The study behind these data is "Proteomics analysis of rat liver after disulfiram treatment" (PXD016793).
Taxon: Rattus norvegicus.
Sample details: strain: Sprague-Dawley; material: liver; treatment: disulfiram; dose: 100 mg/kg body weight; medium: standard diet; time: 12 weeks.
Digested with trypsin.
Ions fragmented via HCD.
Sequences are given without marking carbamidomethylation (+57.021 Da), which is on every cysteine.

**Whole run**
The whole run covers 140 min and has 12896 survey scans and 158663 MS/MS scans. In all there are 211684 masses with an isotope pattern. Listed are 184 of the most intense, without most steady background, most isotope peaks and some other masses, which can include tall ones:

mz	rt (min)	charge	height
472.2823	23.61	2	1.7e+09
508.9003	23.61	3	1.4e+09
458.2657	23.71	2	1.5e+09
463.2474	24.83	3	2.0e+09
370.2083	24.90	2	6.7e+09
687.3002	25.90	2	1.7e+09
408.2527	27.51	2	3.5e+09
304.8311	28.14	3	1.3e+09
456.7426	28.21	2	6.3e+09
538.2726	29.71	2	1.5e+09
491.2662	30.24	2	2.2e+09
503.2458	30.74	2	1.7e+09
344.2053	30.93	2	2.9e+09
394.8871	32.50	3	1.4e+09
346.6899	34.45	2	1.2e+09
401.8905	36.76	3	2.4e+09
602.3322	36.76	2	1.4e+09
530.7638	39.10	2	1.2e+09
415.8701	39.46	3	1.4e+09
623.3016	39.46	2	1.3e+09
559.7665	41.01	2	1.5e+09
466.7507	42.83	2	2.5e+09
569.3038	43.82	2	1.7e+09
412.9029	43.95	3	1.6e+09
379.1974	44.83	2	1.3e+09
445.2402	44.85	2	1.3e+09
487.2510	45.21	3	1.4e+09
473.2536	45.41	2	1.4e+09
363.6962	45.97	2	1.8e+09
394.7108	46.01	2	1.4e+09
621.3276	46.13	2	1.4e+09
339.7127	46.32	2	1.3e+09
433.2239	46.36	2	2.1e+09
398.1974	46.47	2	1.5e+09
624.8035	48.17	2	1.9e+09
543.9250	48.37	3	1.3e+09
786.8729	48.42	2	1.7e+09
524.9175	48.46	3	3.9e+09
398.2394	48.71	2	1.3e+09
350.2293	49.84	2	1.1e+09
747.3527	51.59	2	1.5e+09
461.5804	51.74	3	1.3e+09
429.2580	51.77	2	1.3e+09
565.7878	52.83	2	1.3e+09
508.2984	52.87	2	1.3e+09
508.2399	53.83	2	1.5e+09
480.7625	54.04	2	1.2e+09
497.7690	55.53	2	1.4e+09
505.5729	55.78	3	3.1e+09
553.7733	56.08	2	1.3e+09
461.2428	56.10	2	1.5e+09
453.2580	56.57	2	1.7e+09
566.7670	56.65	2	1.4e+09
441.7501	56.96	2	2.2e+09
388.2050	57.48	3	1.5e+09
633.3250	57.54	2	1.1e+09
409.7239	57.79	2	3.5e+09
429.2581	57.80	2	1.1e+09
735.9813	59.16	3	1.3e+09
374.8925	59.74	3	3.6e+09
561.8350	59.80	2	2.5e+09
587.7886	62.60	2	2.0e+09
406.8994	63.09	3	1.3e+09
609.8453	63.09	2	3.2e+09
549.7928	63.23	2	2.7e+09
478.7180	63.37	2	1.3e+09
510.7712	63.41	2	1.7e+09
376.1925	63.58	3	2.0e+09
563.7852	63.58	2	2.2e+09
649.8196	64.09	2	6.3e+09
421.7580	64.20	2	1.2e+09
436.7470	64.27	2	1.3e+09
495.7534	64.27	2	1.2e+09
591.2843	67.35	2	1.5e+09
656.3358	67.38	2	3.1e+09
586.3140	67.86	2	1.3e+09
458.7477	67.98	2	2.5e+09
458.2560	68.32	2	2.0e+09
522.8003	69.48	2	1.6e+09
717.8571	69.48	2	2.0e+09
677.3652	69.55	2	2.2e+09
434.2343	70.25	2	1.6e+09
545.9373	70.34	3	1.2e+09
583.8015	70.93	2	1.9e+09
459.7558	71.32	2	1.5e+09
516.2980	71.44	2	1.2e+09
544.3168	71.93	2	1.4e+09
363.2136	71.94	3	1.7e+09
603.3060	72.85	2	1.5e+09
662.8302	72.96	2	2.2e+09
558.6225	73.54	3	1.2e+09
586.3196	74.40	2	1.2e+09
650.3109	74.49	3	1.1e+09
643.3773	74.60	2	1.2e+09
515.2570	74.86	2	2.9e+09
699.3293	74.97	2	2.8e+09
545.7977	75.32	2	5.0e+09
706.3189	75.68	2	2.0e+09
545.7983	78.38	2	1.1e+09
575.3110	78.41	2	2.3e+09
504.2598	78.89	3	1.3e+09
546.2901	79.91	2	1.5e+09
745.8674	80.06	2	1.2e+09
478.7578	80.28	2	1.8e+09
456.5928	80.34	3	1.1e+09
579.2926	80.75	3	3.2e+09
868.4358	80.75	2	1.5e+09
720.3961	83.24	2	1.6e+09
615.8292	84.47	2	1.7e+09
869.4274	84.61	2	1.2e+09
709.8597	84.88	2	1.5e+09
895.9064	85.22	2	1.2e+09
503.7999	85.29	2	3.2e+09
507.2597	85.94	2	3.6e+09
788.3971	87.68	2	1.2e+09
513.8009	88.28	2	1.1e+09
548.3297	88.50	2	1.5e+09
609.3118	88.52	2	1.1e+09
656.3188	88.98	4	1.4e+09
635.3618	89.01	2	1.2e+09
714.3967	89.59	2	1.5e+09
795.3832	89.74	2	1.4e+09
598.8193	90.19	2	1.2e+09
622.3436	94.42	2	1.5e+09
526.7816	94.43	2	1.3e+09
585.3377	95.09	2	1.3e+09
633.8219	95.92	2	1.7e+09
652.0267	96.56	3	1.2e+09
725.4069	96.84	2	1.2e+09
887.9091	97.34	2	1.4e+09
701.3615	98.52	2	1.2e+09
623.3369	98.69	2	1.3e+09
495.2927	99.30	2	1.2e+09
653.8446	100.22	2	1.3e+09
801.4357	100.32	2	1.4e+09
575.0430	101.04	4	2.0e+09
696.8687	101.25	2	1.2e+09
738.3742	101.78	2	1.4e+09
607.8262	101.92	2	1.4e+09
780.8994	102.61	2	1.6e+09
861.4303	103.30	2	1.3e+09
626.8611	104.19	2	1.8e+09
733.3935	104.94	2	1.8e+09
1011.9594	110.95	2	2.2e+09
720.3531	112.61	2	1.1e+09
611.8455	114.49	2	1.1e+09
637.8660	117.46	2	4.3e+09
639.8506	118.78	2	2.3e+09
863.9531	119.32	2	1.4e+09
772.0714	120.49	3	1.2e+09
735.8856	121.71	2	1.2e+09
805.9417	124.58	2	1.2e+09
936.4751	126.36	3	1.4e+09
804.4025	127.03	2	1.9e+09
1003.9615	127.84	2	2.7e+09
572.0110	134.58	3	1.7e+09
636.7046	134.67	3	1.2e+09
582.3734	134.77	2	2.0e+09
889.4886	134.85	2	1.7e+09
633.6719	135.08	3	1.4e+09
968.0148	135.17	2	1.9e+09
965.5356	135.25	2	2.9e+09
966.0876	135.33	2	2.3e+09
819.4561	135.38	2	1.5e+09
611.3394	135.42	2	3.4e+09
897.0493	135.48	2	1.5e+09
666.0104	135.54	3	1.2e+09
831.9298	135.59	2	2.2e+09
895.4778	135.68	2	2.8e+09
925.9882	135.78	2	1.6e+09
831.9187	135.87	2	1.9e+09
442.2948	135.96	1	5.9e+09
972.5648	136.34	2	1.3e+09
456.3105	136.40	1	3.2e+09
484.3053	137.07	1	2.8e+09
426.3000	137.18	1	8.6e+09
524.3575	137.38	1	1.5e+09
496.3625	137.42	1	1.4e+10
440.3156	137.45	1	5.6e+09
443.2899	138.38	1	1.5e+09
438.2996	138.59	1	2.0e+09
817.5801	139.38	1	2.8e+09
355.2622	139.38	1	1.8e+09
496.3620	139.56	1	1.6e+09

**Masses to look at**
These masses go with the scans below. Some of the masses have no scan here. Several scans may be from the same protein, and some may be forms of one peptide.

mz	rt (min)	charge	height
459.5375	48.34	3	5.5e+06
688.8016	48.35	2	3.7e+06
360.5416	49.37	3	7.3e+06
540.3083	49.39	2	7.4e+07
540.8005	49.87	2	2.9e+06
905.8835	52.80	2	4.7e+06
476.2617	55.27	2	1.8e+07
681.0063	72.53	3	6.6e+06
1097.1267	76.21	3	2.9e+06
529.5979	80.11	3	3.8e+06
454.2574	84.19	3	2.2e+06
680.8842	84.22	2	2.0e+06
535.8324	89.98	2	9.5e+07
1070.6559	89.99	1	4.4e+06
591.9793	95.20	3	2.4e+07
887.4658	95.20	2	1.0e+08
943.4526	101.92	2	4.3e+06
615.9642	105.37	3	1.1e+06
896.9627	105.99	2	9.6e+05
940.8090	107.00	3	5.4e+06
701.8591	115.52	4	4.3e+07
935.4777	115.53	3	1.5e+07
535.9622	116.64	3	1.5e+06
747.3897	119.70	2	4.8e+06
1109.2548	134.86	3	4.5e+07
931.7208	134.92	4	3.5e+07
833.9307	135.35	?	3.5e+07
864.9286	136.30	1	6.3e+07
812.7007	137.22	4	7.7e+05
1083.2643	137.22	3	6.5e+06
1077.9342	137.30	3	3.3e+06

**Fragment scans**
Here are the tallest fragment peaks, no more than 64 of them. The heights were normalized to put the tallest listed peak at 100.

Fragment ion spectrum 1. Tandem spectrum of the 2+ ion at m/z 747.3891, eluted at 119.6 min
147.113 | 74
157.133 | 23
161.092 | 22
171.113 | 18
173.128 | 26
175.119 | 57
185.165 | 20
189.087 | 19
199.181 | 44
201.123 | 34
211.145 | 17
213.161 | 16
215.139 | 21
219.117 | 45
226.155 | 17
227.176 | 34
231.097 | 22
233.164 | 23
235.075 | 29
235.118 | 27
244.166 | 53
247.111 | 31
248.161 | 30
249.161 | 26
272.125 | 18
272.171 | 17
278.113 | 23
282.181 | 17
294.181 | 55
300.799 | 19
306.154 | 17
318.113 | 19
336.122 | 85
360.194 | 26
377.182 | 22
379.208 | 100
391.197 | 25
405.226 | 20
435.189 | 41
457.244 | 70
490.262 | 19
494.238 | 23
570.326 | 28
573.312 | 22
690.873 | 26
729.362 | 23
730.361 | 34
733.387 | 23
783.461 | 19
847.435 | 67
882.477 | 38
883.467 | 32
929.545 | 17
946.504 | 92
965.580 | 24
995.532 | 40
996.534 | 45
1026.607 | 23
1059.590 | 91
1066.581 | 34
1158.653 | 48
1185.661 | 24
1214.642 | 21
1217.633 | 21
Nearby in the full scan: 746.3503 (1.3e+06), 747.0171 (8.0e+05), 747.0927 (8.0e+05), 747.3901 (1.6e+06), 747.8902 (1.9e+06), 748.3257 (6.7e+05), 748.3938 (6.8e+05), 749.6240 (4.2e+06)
Peaks accounted for: y1 at 147.113, y2 at 294.181, y3 at 457.244, y4 at 570.326, y5 at 733.387, y6 at 847.435, y7 at 946.504, y8 at 1059.590, y9 at 1158.653, b2 at 189.087, b3 at 336.122, b4 at 435.189, b3-64 at 272.125, b3-18 at 318.113, a2 at 161.092, int M(ox)VL at 360.194, int VNY at 377.182, int NYI at 391.197, int LVNY at 490.262
Ranking:
1) TSM(ox)VLVNYIYFK [99%]
Source protein: Serine protease inhibitor A3N (Serpina3n, P09006)

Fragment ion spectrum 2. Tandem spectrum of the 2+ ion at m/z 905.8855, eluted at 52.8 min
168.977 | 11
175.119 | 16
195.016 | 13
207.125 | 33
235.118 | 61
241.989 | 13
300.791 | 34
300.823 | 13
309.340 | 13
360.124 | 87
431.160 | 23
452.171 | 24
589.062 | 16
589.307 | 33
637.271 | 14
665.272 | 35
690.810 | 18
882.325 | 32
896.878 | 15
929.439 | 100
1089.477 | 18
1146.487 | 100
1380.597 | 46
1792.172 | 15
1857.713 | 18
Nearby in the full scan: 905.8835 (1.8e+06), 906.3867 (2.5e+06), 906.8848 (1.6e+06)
Peaks accounted for: y1 at 175.119, y6 at 589.307, y10 at 929.439, y11 at 1089.477, y12 at 1146.487, y14 at 1380.597, y14^2 at 690.810, b3 at 360.124, b4 at 431.160, b6 at 665.272, b8 at 882.325, precursor-18^2 at 896.878, int PH-28 at 207.125, int PH at 235.118, int PHGC at 452.171
Ranking:
1) (ac)-MEGAPHGCPGADSAQAGR [90%]
Source protein: Cytosolic Fe-S cluster assembly factor NUBP1 (Nubp1, Q5I0L4)

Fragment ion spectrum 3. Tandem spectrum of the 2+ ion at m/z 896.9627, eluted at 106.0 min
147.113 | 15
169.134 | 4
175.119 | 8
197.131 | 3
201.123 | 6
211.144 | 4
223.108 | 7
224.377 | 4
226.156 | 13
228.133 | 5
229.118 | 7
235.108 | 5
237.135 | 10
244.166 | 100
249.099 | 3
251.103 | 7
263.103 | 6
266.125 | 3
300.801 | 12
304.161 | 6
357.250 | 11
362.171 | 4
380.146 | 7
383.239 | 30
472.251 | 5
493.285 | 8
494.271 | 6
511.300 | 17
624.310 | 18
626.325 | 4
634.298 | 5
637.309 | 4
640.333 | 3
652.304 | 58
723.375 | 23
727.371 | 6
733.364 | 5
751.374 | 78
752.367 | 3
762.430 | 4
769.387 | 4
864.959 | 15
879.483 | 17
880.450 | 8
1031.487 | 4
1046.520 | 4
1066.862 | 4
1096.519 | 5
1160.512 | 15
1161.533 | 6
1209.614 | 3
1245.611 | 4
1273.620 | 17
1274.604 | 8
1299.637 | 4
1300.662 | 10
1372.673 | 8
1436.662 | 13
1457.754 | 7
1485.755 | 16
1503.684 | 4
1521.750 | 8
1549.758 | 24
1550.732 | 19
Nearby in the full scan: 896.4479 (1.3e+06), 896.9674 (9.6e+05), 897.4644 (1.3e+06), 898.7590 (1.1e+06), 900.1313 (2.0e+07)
Peaks accounted for: y1 at 147.113, y2 at 244.166, y3 at 357.250, b4 at 472.251, b9 at 1031.487, b11 at 1273.620, b11^2 at 637.309, b12 at 1436.662, b13 at 1549.758, y2-18 at 226.156, b11-64 at 1209.614, b12-64 at 1372.673, b13-64 at 1485.755, a11 at 1245.611, precursor-64^2 at 864.959
Ranking:
1) DSLRPSM(ox)IDELYLPK [99%]
Source protein: Serine protease inhibitor A3N (Serpina3n, P09006)

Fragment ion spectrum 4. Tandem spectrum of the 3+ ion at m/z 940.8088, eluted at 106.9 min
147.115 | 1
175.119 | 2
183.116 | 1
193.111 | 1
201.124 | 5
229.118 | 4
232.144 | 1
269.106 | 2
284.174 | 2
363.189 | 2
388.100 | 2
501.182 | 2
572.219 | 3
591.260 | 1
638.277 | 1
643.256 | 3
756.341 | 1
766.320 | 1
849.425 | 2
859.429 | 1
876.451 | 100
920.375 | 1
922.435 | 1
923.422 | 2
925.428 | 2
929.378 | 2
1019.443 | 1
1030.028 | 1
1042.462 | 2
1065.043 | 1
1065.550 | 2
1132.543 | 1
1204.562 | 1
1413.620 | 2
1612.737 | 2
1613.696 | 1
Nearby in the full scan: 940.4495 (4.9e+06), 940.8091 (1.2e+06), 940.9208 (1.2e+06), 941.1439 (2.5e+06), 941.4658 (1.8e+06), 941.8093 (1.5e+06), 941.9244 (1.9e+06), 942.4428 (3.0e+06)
Peaks accounted for: y1 at 147.115, y2 at 284.174, y20^2 at 1065.043, b2 at 229.118, a2 at 201.124, y20^2 13C at 1065.550
Ranking:
1) EVFSTQADLSGITGDKDLM(ox)VSQVVHK [60%]
Source protein: Serine protease inhibitor A3N (Serpina3n, P09006), if the peptide is right

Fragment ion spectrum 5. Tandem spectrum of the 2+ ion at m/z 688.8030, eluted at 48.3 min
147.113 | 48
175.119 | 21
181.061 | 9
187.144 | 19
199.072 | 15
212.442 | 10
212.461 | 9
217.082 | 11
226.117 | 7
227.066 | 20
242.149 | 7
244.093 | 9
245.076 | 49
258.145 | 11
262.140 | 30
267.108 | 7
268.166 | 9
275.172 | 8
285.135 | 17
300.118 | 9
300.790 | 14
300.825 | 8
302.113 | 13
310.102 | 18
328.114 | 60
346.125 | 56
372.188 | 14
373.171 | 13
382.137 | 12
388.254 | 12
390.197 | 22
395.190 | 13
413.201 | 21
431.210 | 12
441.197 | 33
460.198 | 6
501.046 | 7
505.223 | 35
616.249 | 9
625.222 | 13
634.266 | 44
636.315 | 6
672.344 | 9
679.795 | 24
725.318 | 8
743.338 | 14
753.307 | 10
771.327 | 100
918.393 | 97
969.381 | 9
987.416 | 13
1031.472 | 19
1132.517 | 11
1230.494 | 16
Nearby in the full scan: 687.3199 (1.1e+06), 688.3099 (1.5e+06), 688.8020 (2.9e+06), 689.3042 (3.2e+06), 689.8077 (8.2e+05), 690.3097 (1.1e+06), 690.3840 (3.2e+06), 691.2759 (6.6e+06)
Peaks accounted for: y1 at 147.113, y2 at 262.140, y3 at 390.197, y4 at 505.223, y5 at 634.266, y6 at 771.327, y7 at 918.393, y8 at 1031.472, y9 at 1132.517, b2 at 245.076, b3 at 346.125, b6 at 743.338, b8 at 987.416, b10 at 1230.494, y3-18 at 372.188, y3-17 at 373.171, y5-18 at 616.249, y6-18 at 753.307, b2-18 at 227.066, b3-18 at 328.114, b4-18 at 441.197, b6-18 at 725.318, b8-18 at 969.381, a2 at 217.082, precursor-18^2 at 679.795, int DQ at 244.093, int HE at 267.108, int FH at 285.135, int HED at 382.137
Ranking:
1) EDTLFHEDQDK [99%]
Source protein: Serine protease inhibitor A3N (Serpina3n, P09006)

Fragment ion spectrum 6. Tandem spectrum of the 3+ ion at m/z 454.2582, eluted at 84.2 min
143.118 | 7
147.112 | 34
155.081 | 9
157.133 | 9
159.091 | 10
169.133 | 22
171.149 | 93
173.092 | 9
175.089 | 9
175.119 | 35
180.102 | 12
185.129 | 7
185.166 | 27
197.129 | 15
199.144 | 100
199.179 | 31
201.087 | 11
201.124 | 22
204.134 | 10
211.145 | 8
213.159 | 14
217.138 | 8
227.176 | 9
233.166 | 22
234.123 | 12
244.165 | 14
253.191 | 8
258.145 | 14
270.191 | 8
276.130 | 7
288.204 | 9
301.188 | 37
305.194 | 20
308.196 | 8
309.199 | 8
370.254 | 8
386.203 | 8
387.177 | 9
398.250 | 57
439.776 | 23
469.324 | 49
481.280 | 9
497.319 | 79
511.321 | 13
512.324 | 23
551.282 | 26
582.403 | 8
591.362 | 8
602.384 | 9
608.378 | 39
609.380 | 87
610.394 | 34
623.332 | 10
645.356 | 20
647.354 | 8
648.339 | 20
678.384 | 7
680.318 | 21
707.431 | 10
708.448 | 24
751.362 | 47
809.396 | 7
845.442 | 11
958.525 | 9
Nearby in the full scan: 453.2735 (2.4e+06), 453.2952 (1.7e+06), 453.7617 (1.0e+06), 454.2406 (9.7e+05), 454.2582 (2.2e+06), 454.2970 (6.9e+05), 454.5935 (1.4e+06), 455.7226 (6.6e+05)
Peaks accounted for: y1 at 147.112, y4 at 551.282, y5 at 680.318, y6 at 751.362, b2 at 270.191, b3 at 398.250, b4 at 497.319, b5 at 610.394, y2-18 at 258.145, y3-18 at 386.203, a3 at 370.254, a4 at 469.324, a5 at 582.403
Ranking:
1) RLQVLAEFQEK [99%]
Source protein: Serine protease inhibitor A3N (Serpina3n, P09006)

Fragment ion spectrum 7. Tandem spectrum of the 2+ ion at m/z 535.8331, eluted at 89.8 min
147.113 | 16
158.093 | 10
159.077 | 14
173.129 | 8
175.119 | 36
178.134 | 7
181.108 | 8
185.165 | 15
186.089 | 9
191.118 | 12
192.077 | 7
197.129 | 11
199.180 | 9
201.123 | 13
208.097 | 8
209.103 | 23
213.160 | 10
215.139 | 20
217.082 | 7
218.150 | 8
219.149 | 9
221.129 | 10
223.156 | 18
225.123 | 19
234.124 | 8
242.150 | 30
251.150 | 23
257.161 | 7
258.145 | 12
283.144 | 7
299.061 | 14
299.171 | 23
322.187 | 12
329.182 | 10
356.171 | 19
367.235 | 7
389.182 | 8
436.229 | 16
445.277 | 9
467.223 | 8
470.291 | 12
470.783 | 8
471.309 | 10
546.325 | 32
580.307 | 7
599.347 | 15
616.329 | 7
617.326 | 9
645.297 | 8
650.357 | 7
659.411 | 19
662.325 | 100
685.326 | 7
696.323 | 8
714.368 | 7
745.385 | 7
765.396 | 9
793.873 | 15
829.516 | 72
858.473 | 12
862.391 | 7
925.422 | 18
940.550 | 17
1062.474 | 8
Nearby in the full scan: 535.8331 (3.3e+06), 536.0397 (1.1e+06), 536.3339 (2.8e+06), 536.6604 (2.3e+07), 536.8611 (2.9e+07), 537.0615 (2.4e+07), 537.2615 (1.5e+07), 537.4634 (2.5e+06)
Peaks accounted for: y1 at 147.113, y2 at 218.150, y4 at 445.277, y5 at 546.325, y6 at 659.411, y8 at 829.516, b2 at 242.150, b3 at 299.171, y2-17 at 201.123, y9-17 at 940.550, b2-17 at 225.123, int ITN at 329.182
Ranking:
1) IQGLITNLAK [99%]
Source protein: Serine protease inhibitor A3N (Serpina3n, P09006)

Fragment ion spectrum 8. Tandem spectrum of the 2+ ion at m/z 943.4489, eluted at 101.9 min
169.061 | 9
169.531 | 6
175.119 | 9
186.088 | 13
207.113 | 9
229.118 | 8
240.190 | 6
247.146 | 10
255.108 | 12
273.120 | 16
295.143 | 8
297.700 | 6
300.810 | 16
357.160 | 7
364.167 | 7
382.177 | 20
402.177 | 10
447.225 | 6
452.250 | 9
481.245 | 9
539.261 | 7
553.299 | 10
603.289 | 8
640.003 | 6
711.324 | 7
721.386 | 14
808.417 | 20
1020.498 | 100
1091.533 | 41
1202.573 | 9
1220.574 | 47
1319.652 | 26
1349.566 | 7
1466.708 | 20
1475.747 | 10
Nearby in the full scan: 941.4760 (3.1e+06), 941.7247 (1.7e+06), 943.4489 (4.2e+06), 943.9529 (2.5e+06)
Peaks accounted for: y4 at 452.250, y5 at 553.299, y7 at 721.386, y8 at 808.417, y10 at 1020.498, y11 at 1091.533, y12 at 1220.574, y13 at 1319.652, y14 at 1466.708, b2 at 186.088, b3 at 273.120, y12-18 at 1202.573, b2-17 at 169.061, b3-18 at 255.108, b4-18 at 402.177, int VE at 229.118, int FV at 247.146, int FF at 295.143, int SFF-18 at 364.167, int SFF at 382.177, int FVEA at 447.225, int SFFV at 481.245
Ranking:
1) GQSFFVEAPDSPATAAYK [99%]
Source protein: Cytosolic Fe-S cluster assembly factor NUBP1 (Nubp1, Q5I0L4)

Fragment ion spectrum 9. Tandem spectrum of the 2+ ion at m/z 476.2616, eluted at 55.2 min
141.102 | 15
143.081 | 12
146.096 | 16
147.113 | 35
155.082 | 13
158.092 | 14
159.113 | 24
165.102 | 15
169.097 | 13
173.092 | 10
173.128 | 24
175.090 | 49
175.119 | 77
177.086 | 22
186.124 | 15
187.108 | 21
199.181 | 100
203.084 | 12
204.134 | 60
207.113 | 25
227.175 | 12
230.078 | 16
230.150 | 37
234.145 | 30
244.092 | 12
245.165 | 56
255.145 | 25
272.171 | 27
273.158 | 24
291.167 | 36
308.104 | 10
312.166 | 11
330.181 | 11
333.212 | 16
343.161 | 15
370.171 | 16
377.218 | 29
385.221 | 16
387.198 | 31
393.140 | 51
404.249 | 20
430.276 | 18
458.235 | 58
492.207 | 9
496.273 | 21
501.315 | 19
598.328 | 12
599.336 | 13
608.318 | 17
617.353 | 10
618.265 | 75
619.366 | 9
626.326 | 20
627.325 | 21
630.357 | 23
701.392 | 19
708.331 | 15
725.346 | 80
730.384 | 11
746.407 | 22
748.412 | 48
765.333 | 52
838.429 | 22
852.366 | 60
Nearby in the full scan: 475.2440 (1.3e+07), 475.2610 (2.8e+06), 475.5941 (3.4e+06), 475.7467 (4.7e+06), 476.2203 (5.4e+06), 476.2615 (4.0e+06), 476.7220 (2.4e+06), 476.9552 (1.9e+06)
Peaks accounted for: y1 at 147.113, y2 at 234.145, y3 at 333.212, y4 at 496.273, y6 at 725.346, y7 at 838.429, b2 at 227.175, a2 at 199.181
Ranking:
1) LINDYVSK [99%]
Source protein: Serine protease inhibitor A3N (Serpina3n, P09006)

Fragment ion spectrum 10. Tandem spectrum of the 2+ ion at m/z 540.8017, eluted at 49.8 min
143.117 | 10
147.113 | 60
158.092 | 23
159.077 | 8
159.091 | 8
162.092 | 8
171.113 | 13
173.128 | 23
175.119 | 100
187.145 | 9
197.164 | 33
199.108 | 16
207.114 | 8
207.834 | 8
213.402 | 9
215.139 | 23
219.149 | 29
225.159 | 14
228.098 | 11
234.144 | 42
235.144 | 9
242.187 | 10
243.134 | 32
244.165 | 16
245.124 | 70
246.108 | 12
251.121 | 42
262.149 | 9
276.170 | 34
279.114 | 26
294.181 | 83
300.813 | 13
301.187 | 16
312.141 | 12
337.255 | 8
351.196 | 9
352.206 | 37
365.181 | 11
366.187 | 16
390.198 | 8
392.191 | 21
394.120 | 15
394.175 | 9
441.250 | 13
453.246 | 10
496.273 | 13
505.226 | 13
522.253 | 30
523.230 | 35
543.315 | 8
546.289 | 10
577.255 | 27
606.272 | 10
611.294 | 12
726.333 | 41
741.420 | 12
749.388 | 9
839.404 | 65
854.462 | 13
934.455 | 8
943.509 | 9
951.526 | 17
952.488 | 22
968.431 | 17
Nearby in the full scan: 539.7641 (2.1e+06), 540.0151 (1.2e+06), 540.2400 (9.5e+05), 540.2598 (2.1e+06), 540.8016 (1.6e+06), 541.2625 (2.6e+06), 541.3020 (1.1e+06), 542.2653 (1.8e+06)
Against scan 9, the neutral mass is about 129.08 Da heavier. The peaks in common include scan 9's y1, y2 and y4.
Peaks accounted for: y1 at 147.113, y2 at 234.144, y4 at 496.273, y5 at 611.294, y6 at 726.333, y7 at 839.404, y8 at 952.488, b2 at 242.187, b2-17 at 225.159, b3-18 at 337.255, b6-17^2 at 366.187, int N(deam)DY at 394.120
Ranking:
1) KLIN(deam)DYVSK [99%]
Source protein: Serine protease inhibitor A3N (Serpina3n, P09006)

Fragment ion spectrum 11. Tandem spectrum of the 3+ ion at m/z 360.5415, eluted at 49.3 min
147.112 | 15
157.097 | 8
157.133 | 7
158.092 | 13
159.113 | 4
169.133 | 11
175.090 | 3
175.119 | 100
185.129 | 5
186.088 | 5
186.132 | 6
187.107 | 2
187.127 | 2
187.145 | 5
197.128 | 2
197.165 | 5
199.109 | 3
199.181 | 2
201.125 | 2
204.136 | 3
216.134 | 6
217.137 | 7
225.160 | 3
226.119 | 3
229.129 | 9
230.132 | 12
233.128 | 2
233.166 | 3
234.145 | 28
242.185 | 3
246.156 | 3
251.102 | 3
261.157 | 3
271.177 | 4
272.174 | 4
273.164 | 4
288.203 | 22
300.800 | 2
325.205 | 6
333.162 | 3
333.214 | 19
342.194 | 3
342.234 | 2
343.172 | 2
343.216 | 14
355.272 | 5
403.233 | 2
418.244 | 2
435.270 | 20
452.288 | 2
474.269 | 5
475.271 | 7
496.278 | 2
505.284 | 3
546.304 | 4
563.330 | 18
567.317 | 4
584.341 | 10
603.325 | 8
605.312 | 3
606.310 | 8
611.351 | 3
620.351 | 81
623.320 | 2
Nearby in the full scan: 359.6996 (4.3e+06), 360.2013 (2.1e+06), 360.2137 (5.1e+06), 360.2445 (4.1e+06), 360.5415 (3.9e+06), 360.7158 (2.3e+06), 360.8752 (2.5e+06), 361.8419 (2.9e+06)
Against scan 10, this peptide measures about 0.99 Da lighter. The peaks in common include scan 10's b2, y1, y2 and y4.
Peaks accounted for: y1 at 147.112, y2 at 234.145, y3 at 333.214, y4 at 496.278, b2 at 242.185, b3 at 355.272, b5 at 584.341, y2-18 at 216.134, b2-17 at 225.160, b3-18^2 at 169.133, b4-17 at 452.288, b5-17 at 567.317
Ranking:
1) KLINDYVSK [99%]
Source protein: Serine protease inhibitor A3N (Serpina3n, P09006)

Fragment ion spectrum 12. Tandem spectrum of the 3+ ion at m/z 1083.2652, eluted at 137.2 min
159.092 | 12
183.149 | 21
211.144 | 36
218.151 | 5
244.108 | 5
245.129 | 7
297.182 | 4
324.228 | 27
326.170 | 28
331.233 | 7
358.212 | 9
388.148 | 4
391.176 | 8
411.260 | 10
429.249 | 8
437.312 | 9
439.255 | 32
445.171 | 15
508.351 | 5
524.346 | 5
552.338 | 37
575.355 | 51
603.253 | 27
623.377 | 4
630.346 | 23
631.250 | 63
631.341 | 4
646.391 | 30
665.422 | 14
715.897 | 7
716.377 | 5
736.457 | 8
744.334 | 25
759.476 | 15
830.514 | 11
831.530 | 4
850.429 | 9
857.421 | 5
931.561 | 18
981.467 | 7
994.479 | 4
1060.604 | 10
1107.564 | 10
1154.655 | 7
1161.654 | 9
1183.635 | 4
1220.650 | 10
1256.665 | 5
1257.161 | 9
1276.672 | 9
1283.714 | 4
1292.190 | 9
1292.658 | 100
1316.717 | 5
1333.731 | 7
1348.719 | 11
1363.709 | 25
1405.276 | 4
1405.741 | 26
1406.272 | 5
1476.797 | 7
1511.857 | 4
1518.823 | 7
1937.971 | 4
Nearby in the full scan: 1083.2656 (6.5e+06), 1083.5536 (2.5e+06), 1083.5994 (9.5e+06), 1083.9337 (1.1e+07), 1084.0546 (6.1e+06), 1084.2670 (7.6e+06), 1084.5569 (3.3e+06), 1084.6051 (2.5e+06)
Peaks accounted for: y2 at 218.151, y3 at 331.233, y5 at 575.355, y6 at 646.391, y7 at 759.476, y8 at 830.514, y9 at 931.561, y10 at 1060.604, y11 at 1161.654, y12 at 1276.672, y13 at 1363.709, y14 at 1476.797, y22^2 at 1256.665, y23^2 at 1292.190, y24^2 at 1348.719, b3 at 326.170, b4 at 439.255, b5 at 552.338, b6 at 665.422, b7 at 736.457, b10 at 1154.655, b13 at 1511.857, y24-64^2 at 1316.717, a4 at 411.260, a5 at 524.346, int PLI at 324.228, int PFL at 358.212, int IAPF at 429.249, int PLII at 437.312, int PLIIA at 508.351, y22^2 13C at 1257.161
Ranking:
1) LDPLIIAFDRPFLM(ox)IISDTETAIAPFLAK [98%]
Source protein: Serine protease inhibitor A3N (Serpina3n, P09006)

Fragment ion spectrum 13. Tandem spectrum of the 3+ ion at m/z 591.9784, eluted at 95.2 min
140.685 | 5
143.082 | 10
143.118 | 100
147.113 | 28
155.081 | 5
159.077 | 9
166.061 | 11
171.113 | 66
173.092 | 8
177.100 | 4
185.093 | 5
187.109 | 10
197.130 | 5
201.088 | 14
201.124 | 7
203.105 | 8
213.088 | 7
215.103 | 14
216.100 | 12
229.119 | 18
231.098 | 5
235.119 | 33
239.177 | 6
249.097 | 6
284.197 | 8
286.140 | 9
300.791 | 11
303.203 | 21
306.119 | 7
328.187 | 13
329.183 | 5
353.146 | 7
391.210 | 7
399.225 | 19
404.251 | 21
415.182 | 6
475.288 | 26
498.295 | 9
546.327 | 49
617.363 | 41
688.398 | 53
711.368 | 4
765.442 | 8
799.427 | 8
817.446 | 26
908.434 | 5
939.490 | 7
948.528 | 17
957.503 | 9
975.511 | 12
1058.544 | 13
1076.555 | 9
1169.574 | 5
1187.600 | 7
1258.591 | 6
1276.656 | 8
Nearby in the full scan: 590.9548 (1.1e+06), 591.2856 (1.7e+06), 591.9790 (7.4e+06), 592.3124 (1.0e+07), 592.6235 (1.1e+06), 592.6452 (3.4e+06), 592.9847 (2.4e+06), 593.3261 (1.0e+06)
Peaks accounted for: y1 at 147.113, y3 at 303.203, y4 at 404.251, y5 at 475.288, y6 at 546.327, y7 at 617.363, y8 at 688.398, y9 at 817.446, y11 at 975.511, y12 at 1076.555, b2 at 171.113, b3 at 284.197, b4 at 399.225, b5 at 498.295, b8 at 799.427, y12-18 at 1058.544, y13-18 at 1187.600, b10-18 at 939.490, a2 at 143.118, int AA at 143.082, int AT-18 at 155.081, int TG at 159.077, int AT at 173.092, int DV-28 at 187.109, int AE at 201.088, int LD-28 at 201.124, int ET-18 at 213.088, int DV at 215.103, int LD at 229.119, int ET at 231.098, int DVA at 286.140, int VLD at 328.187, int ATGV at 329.183, int DVAE at 415.182
Ranking:
1) AVLDVAETGTEAAAATGVK [99%]
Source protein: Serine protease inhibitor A3N (Serpina3n, P09006)

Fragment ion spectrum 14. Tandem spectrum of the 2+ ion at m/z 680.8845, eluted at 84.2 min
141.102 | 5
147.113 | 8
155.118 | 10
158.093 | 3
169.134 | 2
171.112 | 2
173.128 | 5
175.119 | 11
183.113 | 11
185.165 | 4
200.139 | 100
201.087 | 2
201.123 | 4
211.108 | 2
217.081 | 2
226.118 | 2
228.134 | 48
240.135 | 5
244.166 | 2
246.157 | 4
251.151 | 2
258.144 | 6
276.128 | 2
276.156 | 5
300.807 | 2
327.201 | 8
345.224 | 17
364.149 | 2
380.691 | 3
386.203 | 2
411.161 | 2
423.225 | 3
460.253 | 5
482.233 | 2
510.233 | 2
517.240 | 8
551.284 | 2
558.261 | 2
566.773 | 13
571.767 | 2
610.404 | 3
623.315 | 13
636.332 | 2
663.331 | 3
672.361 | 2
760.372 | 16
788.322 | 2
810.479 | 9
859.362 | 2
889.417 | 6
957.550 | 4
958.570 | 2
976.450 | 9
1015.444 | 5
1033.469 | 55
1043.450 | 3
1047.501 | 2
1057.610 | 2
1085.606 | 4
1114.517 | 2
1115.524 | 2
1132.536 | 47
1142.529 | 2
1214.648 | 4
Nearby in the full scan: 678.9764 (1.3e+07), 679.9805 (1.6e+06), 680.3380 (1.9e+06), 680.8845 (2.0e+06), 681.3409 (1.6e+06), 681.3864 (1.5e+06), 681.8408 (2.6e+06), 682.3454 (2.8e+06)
Same neutral mass as scan 6, in a different charge state and at about the same time. The peaks in common include scan 6's b5, y1 and y4.
Peaks accounted for: y1 at 147.113, y2 at 276.156, y4 at 551.284, b5 at 610.404, b7 at 810.479, b8 at 957.550, b9 at 1085.606, b10 at 1214.648, y2-18 at 258.144, y3-18 at 386.203, a9 at 1057.610, precursor-17^2 at 672.361
Ranking:
1) RLQVLAEFQEK [90%]
Source protein: Serine protease inhibitor A3N (Serpina3n, P09006)

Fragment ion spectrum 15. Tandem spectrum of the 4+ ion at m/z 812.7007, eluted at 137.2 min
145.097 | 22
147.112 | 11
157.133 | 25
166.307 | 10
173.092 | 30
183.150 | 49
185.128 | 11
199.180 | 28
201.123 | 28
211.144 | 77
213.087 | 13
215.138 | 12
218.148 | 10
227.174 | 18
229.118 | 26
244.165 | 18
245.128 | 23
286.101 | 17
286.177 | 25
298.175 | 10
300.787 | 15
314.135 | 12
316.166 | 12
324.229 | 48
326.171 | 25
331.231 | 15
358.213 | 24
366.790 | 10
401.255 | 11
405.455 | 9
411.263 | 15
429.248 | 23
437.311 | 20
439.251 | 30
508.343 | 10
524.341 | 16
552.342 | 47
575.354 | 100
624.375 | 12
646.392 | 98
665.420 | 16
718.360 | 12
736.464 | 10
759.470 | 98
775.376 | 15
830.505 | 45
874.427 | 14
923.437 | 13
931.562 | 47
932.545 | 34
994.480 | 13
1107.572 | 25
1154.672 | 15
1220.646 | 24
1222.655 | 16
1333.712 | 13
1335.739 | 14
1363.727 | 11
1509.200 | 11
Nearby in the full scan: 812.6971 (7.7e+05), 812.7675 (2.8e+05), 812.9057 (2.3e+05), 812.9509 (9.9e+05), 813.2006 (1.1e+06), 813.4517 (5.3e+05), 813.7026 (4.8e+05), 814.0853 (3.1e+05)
The same neutral mass as scan 12, in a different charge state and at about the same time. The peaks in common include scan 12's y2, y3, y5, y6, y7, y8, y9 and y13.
Peaks accounted for: y1 at 147.112, y2 at 218.148, y3 at 331.231, y5 at 575.354, y6 at 646.392, y7 at 759.470, y8 at 830.505, y9 at 931.562, y13 at 1363.727, b2 at 229.118, b3 at 326.171, b4 at 439.251, b5 at 552.342, b6 at 665.420, b7 at 736.464, b10 at 1154.672, a2 at 201.123, a3 at 298.175, a5 at 524.341, int TA-28 at 145.097, int IA-28 at 157.133, int TA at 173.092, int PL-28 at 183.150, int IA at 185.128, int LI-28 at 199.180, int PL at 211.144, int DP at 213.087, int LI at 227.174, int PF at 245.128, int TAI at 286.177, int APF at 316.166, int PLI at 324.229, int PFL at 358.213, int IAPF at 429.248, int PLII at 437.311
Ranking:
1) LDPLIIAFDRPFLM(ox)IISDTETAIAPFLAK [99%]
Source protein: Serine protease inhibitor A3N (Serpina3n, P09006)

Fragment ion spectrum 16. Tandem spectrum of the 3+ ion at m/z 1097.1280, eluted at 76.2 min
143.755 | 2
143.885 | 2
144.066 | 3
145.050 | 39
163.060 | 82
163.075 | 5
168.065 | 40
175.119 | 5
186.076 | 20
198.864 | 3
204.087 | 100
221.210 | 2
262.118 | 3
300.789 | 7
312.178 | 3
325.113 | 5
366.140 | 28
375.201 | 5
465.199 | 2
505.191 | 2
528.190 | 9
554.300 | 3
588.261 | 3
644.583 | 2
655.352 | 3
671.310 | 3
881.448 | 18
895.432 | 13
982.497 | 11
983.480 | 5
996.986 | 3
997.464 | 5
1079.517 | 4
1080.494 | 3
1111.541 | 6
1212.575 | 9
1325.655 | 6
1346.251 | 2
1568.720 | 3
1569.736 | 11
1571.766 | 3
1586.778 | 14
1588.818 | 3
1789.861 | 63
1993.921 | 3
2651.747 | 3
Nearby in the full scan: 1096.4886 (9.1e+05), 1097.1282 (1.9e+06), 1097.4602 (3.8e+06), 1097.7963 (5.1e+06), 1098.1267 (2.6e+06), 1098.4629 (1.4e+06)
Peaks accounted for: y1 at 175.119, y2 at 312.178, y4 at 554.300, y5 at 655.352, y7 at 881.448, y8 at 982.497, y9 at 1111.541, y10 at 1212.575, y11 at 1325.655, b2 at 262.118, b3 at 375.201, b5-17 at 588.261, ox HexNAc fragment at 144.066, ox HexNAc-2H2O at 168.065, ox HexNAc-H2O at 186.076, ox HexNAc at 204.087, ox HexHexNAc at 366.140, ox Hex2HexNAc at 528.190, Y1^2 at 895.432, Y2^2 at 996.986, Y0 at 1586.778, Y1 at 1789.861
Ranking:
1) FN(HexNAc2Hex8)LTETPETEIHR [90%]
Source protein: Serine protease inhibitor A3N (Serpina3n, P09006)

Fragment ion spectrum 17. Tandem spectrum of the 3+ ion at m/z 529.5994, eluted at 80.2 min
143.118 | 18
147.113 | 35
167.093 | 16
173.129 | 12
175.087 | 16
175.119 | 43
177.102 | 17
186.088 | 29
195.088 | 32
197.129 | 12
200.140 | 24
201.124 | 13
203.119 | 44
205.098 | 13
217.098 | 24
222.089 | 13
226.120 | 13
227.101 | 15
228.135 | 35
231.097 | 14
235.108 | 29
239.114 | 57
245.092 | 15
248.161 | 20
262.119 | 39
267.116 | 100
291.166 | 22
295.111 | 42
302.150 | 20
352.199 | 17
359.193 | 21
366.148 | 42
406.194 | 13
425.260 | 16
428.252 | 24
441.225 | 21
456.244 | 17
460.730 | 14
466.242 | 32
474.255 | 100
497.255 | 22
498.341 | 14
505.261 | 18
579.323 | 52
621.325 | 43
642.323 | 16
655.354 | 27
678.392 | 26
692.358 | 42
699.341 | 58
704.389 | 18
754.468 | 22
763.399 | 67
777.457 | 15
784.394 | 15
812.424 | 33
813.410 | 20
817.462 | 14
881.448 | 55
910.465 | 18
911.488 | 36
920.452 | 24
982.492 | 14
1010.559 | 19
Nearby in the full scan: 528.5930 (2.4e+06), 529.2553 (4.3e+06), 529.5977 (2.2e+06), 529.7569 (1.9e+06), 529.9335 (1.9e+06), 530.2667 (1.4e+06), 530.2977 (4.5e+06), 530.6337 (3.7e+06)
Peaks accounted for: y1 at 175.119, y3 at 425.260, y5 at 655.354, y6 at 784.394, y7 at 881.448, y7^2 at 441.225, y8 at 982.492, b2 at 262.119, b2-17 at 245.092
Ranking:
1) FNLTETPETEIHR [90%]
Source protein: Serine protease inhibitor A3N (Serpina3n, P09006)

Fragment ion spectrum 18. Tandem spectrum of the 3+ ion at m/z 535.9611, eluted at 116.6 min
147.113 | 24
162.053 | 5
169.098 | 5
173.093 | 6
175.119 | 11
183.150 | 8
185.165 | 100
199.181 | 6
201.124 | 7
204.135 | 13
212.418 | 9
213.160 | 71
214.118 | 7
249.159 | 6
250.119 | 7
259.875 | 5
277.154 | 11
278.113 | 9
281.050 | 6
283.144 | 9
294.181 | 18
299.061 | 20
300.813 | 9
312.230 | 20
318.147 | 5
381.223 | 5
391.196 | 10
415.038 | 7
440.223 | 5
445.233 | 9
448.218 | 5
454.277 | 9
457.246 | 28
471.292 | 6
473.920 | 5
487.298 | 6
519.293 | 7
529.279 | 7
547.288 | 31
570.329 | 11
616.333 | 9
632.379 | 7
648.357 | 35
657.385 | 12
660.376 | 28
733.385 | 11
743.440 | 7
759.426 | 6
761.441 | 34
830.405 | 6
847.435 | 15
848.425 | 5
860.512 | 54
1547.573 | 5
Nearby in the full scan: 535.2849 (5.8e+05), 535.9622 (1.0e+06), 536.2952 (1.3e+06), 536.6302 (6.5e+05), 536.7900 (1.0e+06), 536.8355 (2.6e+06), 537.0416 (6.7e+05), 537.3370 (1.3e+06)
Relative to scan 1, this peptide measures about 112.10 Da heavier. Shared peaks include that scan's y1, y2, y3, y4, y5 and y6. Moved by the same mass: that scan's b3 to 448.218 (b4 here), b4 to 547.288 (b5 here).
Peaks accounted for: y1 at 147.113, y2 at 294.181, y3 at 457.246, y4 at 570.329, y5 at 733.385, y6 at 847.435, b4 at 448.218, b5 at 547.288, b6 at 660.376, y2-17 at 277.154, y3-17 at 440.223, y6-17 at 830.405, b5-18 at 529.279, a5 at 519.293, a6 at 632.379, int VLV at 312.230, int SMV at 318.147, int NYI at 391.196
Ranking:
1) KTSMVLVNYIYFK [99%]
Source protein: Serine protease inhibitor A3N (Serpina3n, P09006)

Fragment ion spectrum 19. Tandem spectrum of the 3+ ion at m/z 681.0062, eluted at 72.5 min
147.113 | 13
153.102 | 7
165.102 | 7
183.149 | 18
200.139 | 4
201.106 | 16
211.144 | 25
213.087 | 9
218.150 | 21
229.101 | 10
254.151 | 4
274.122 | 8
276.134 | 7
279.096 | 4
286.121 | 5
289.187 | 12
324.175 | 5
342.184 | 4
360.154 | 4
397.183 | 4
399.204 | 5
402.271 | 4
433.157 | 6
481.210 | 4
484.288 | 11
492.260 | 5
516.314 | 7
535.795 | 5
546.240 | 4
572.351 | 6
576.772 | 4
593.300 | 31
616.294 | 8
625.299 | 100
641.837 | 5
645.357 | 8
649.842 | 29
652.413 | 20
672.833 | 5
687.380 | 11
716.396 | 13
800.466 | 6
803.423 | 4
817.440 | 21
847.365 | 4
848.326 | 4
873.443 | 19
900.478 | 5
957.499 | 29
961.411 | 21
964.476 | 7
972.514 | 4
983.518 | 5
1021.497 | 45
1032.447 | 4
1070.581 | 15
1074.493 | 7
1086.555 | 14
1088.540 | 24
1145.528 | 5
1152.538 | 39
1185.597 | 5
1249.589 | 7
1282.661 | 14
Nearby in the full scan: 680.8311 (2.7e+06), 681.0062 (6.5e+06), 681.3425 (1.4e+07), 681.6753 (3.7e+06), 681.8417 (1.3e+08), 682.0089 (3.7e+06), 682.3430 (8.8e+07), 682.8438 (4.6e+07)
Peaks accounted for: y1 at 147.113, y6 at 803.423, y9 at 1070.581, y9^2 at 535.795, y10 at 1185.597, y10^2 at 593.300, y11 at 1282.661, y11^2 at 641.837, b2 at 274.122
Ranking:
1) LCASGAGAAPDPAVEEIREK [90%]
Source protein: Cytosolic Fe-S cluster assembly factor NUBP1 (Nubp1, Q5I0L4)
Likely also present: LPMGM(ox)TAENLAAK, 2+, precursor 681.84. Ions: b2 at 211.144, y2 at 218.150, y3 at 289.187, b3 at 342.184, b4 at 399.204, y4 at 402.271, y5 at 516.314, b5 at 546.240, y6 at 645.357, y7 at 716.396, y8 at 817.440, b8 at 847.365, b9 at 961.411, y9 at 964.476, y10 at 1021.497, b10 at 1074.493, b11 at 1145.528, y11 at 1152.538, y12 at 1249.589

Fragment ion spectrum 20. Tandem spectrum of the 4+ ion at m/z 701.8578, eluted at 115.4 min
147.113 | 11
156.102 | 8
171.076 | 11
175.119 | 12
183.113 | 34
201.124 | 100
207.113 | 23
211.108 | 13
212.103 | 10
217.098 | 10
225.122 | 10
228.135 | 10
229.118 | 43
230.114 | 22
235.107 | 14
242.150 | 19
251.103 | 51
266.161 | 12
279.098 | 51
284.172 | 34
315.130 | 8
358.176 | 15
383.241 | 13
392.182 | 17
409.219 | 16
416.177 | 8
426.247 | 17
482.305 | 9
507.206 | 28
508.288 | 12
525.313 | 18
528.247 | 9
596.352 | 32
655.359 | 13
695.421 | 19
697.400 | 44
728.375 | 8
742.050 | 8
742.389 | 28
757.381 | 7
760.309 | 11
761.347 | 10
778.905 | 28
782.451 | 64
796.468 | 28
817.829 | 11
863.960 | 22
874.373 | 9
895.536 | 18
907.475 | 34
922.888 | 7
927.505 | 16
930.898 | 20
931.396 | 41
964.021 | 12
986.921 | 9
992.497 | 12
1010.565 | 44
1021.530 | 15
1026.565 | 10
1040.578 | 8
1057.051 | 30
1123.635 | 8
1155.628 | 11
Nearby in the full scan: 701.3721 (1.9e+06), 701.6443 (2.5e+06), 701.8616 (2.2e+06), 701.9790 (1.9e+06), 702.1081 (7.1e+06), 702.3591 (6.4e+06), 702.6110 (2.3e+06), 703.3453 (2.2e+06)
Peaks accounted for: y1 at 147.113, y2 at 284.172, y3 at 383.241, y4 at 482.305, y6 at 697.400, y7 at 796.468, y7^3 at 266.161, y8 at 927.505, y10 at 1155.628, y13^2 at 728.375, y14^2 at 778.905, y16^2 at 863.960, y17^2 at 907.475, y18^2 at 964.021, y19^2 at 1021.530, y20^2 at 1057.051, b2 at 229.118, b2-18 at 211.108, b3-18 at 358.176, a2 at 201.124, int QAD at 315.130, int TQAD at 416.177
Ranking:
1) EVFSTQADLSGITGDKDLMVSQVVHK [99%]
Source protein: Serine protease inhibitor A3N (Serpina3n, P09006)

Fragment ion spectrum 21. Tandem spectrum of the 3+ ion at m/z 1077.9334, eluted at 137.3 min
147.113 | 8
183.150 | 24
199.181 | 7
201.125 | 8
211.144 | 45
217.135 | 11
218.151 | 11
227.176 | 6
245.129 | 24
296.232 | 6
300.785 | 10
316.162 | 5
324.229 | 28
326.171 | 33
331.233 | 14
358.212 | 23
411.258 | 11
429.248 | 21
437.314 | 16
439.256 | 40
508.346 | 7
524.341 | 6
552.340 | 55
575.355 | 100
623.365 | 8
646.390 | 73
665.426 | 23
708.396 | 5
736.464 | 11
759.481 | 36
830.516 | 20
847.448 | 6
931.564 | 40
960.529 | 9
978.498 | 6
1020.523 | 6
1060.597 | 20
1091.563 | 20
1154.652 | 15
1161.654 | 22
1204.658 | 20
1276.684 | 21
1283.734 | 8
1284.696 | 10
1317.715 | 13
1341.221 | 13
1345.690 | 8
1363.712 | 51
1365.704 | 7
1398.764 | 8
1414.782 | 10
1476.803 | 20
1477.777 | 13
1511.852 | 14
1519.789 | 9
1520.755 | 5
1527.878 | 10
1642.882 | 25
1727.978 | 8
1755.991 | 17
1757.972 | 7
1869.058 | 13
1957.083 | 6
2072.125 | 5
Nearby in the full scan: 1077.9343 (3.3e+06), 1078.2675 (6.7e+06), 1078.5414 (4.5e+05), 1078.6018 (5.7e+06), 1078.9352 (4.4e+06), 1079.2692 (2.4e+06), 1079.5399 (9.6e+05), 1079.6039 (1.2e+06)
Against scan 15, this peptide measures about 16.00 Da lighter. Recurring here: scan 15's y2, y3, y5, y6, y7, y8, y9 and y13.
Peaks accounted for: y1 at 147.113, y2 at 218.151, y3 at 331.233, y5 at 575.355, y6 at 646.390, y7 at 759.481, y8 at 830.516, y9 at 931.564, y10 at 1060.597, y11 at 1161.654, y12 at 1276.684, y13 at 1363.712, y14 at 1476.803, b3 at 326.171, b4 at 439.256, b5 at 552.340, b6 at 665.426, b7 at 736.464, b10 at 1154.652, b12 at 1398.764, b13 at 1511.852, b14 at 1642.882, b15 at 1755.991, b16 at 1869.058, y13-18 at 1345.690, b23-18^2 at 1284.696, a2 at 201.125, a4 at 411.258, a5 at 524.341, int PL-28 at 183.150, int LI-28 at 199.181, int PL at 211.144, int PF-28 at 217.135, int LI at 227.176, int PF at 245.129, int PLI at 324.229, int PFL at 358.212, int IAPF at 429.248, int PLII at 437.314, int PLIIA at 508.346
Ranking:
1) LDPLIIAFDRPFLMIISDTETAIAPFLAK [98%]
Source protein: Serine protease inhibitor A3N (Serpina3n, P09006)

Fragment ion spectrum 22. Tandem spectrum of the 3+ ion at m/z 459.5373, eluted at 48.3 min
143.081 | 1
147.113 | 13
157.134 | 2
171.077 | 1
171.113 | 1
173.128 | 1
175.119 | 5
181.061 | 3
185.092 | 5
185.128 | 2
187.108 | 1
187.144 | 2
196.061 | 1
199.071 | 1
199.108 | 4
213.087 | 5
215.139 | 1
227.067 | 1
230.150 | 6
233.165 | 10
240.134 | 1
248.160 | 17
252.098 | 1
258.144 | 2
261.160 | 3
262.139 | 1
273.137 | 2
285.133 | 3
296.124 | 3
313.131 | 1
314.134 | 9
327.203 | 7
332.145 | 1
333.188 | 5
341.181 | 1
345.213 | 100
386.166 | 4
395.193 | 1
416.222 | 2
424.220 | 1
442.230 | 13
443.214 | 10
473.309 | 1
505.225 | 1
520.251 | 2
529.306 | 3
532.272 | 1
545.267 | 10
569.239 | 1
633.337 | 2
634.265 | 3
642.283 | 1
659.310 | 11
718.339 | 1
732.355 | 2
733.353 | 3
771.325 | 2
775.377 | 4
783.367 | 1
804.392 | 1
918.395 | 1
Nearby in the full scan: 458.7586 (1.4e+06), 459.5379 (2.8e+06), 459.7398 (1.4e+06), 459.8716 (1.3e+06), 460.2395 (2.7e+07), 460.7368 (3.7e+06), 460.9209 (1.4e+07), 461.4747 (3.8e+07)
Same neutral mass as scan 5, in a different charge state and at about the same time. Recurring here: scan 5's y1, y2, y4, y5, y6 and y7.
Peaks accounted for: y1 at 147.113, y2 at 262.139, y4 at 505.225, y5 at 634.265, y6 at 771.325, y6^2 at 386.166, y7 at 918.395, b2-18 at 227.067
Ranking:
1) EDTLFHEDQDK [90%]
Source protein: Serine protease inhibitor A3N (Serpina3n, P09006)

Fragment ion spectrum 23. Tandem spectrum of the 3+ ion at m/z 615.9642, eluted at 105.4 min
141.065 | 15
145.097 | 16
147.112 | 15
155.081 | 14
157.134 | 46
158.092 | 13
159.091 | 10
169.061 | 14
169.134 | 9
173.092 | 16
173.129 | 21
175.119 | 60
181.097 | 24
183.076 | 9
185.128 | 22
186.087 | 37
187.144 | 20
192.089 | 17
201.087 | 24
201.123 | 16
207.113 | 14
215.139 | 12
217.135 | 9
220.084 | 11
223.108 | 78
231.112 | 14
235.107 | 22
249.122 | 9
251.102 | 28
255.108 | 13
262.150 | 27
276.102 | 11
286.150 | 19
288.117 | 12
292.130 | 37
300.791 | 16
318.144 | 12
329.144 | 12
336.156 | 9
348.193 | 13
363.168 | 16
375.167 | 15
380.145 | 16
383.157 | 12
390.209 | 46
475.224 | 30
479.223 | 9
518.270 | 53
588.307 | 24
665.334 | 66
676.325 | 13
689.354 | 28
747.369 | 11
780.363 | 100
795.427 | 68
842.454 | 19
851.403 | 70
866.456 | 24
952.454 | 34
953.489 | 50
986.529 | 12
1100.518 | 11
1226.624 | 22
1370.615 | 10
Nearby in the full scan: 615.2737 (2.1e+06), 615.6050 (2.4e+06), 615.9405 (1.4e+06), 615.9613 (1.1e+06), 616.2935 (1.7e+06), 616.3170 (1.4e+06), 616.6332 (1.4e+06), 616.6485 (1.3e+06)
Peaks accounted for: y1 at 175.119, y2 at 262.150, y3 at 390.209, y4 at 518.270, y5 at 665.334, y6 at 780.363, y7 at 851.403, y8 at 952.454, y12 at 1370.615, b2 at 185.128, b3 at 348.193, b6 at 676.325, b7 at 747.369, y1-17 at 158.092, a2 at 157.134, int TAD at 288.117, int QAE at 329.144, int YQA at 363.168
Ranking:
1) ALYQAEAFTADFQQSR [99%]
Source protein: Serine protease inhibitor A3N (Serpina3n, P09006)

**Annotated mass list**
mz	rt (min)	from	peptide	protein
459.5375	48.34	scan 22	EDTLFHEDQDK	Serpina3n
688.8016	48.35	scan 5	EDTLFHEDQDK	Serpina3n
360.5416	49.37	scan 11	KLINDYVSK	Serpina3n
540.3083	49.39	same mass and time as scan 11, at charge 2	KLINDYVSK	Serpina3n
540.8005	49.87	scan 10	KLIN(deam)DYVSK	Serpina3n
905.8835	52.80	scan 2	(ac)-MEGAPHGCPGADSAQAGR	Nubp1
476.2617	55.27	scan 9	LINDYVSK	Serpina3n
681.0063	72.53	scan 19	LCASGAGAAPDPAVEEIREK	Nubp1
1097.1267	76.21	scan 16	FN(HexNAc2Hex8)LTETPETEIHR	Serpina3n
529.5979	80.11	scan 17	FNLTETPETEIHR	Serpina3n
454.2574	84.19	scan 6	RLQVLAEFQEK	Serpina3n
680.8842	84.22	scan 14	RLQVLAEFQEK	Serpina3n
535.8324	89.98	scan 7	IQGLITNLAK	Serpina3n
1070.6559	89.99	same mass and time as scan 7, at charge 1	IQGLITNLAK	Serpina3n
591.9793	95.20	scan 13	AVLDVAETGTEAAAATGVK	Serpina3n
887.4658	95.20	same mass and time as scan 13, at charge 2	AVLDVAETGTEAAAATGVK	Serpina3n
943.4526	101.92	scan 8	GQSFFVEAPDSPATAAYK	Nubp1
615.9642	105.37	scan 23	ALYQAEAFTADFQQSR	Serpina3n
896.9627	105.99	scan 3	DSLRPSM(ox)IDELYLPK	Serpina3n
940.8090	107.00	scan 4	EVFSTQADLSGITGDKDLM(ox)VSQVVHK (uncertain)	Serpina3n, if the peptide is right
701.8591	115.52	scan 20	EVFSTQADLSGITGDKDLMVSQVVHK	Serpina3n
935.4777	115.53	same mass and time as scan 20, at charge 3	EVFSTQADLSGITGDKDLMVSQVVHK	Serpina3n
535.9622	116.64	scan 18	KTSMVLVNYIYFK	Serpina3n
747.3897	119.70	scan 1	TSM(ox)VLVNYIYFK	Serpina3n
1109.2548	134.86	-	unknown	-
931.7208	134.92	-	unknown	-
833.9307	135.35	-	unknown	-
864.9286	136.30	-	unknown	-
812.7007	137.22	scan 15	LDPLIIAFDRPFLM(ox)IISDTETAIAPFLAK	Serpina3n
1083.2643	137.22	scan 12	LDPLIIAFDRPFLM(ox)IISDTETAIAPFLAK	Serpina3n
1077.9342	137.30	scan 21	LDPLIIAFDRPFLMIISDTETAIAPFLAK	Serpina3n

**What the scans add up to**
- Scans 1, 3, 5, 6, 7, 9, 10, 11, 12, 13, 14, 15, 16, 17, 18, 20, 21, 22 and 23: 13 peptides of Serine protease inhibitor A3N (Serpina3n, P09006). These scans cover residues 28-38, 103-115, 144-154, 157-172, 176-184, 190-212, 299-313, 333-377 and 385-413 of its 418 residues. Scan 4 may belong here too.
- Scans 2, 8 and 19: 3 peptides of Cytosolic Fe-S cluster assembly factor NUBP1 (Nubp1, Q5I0L4). These scans cover residues 1-18, 30-49 and 280-297 of its 320 residues.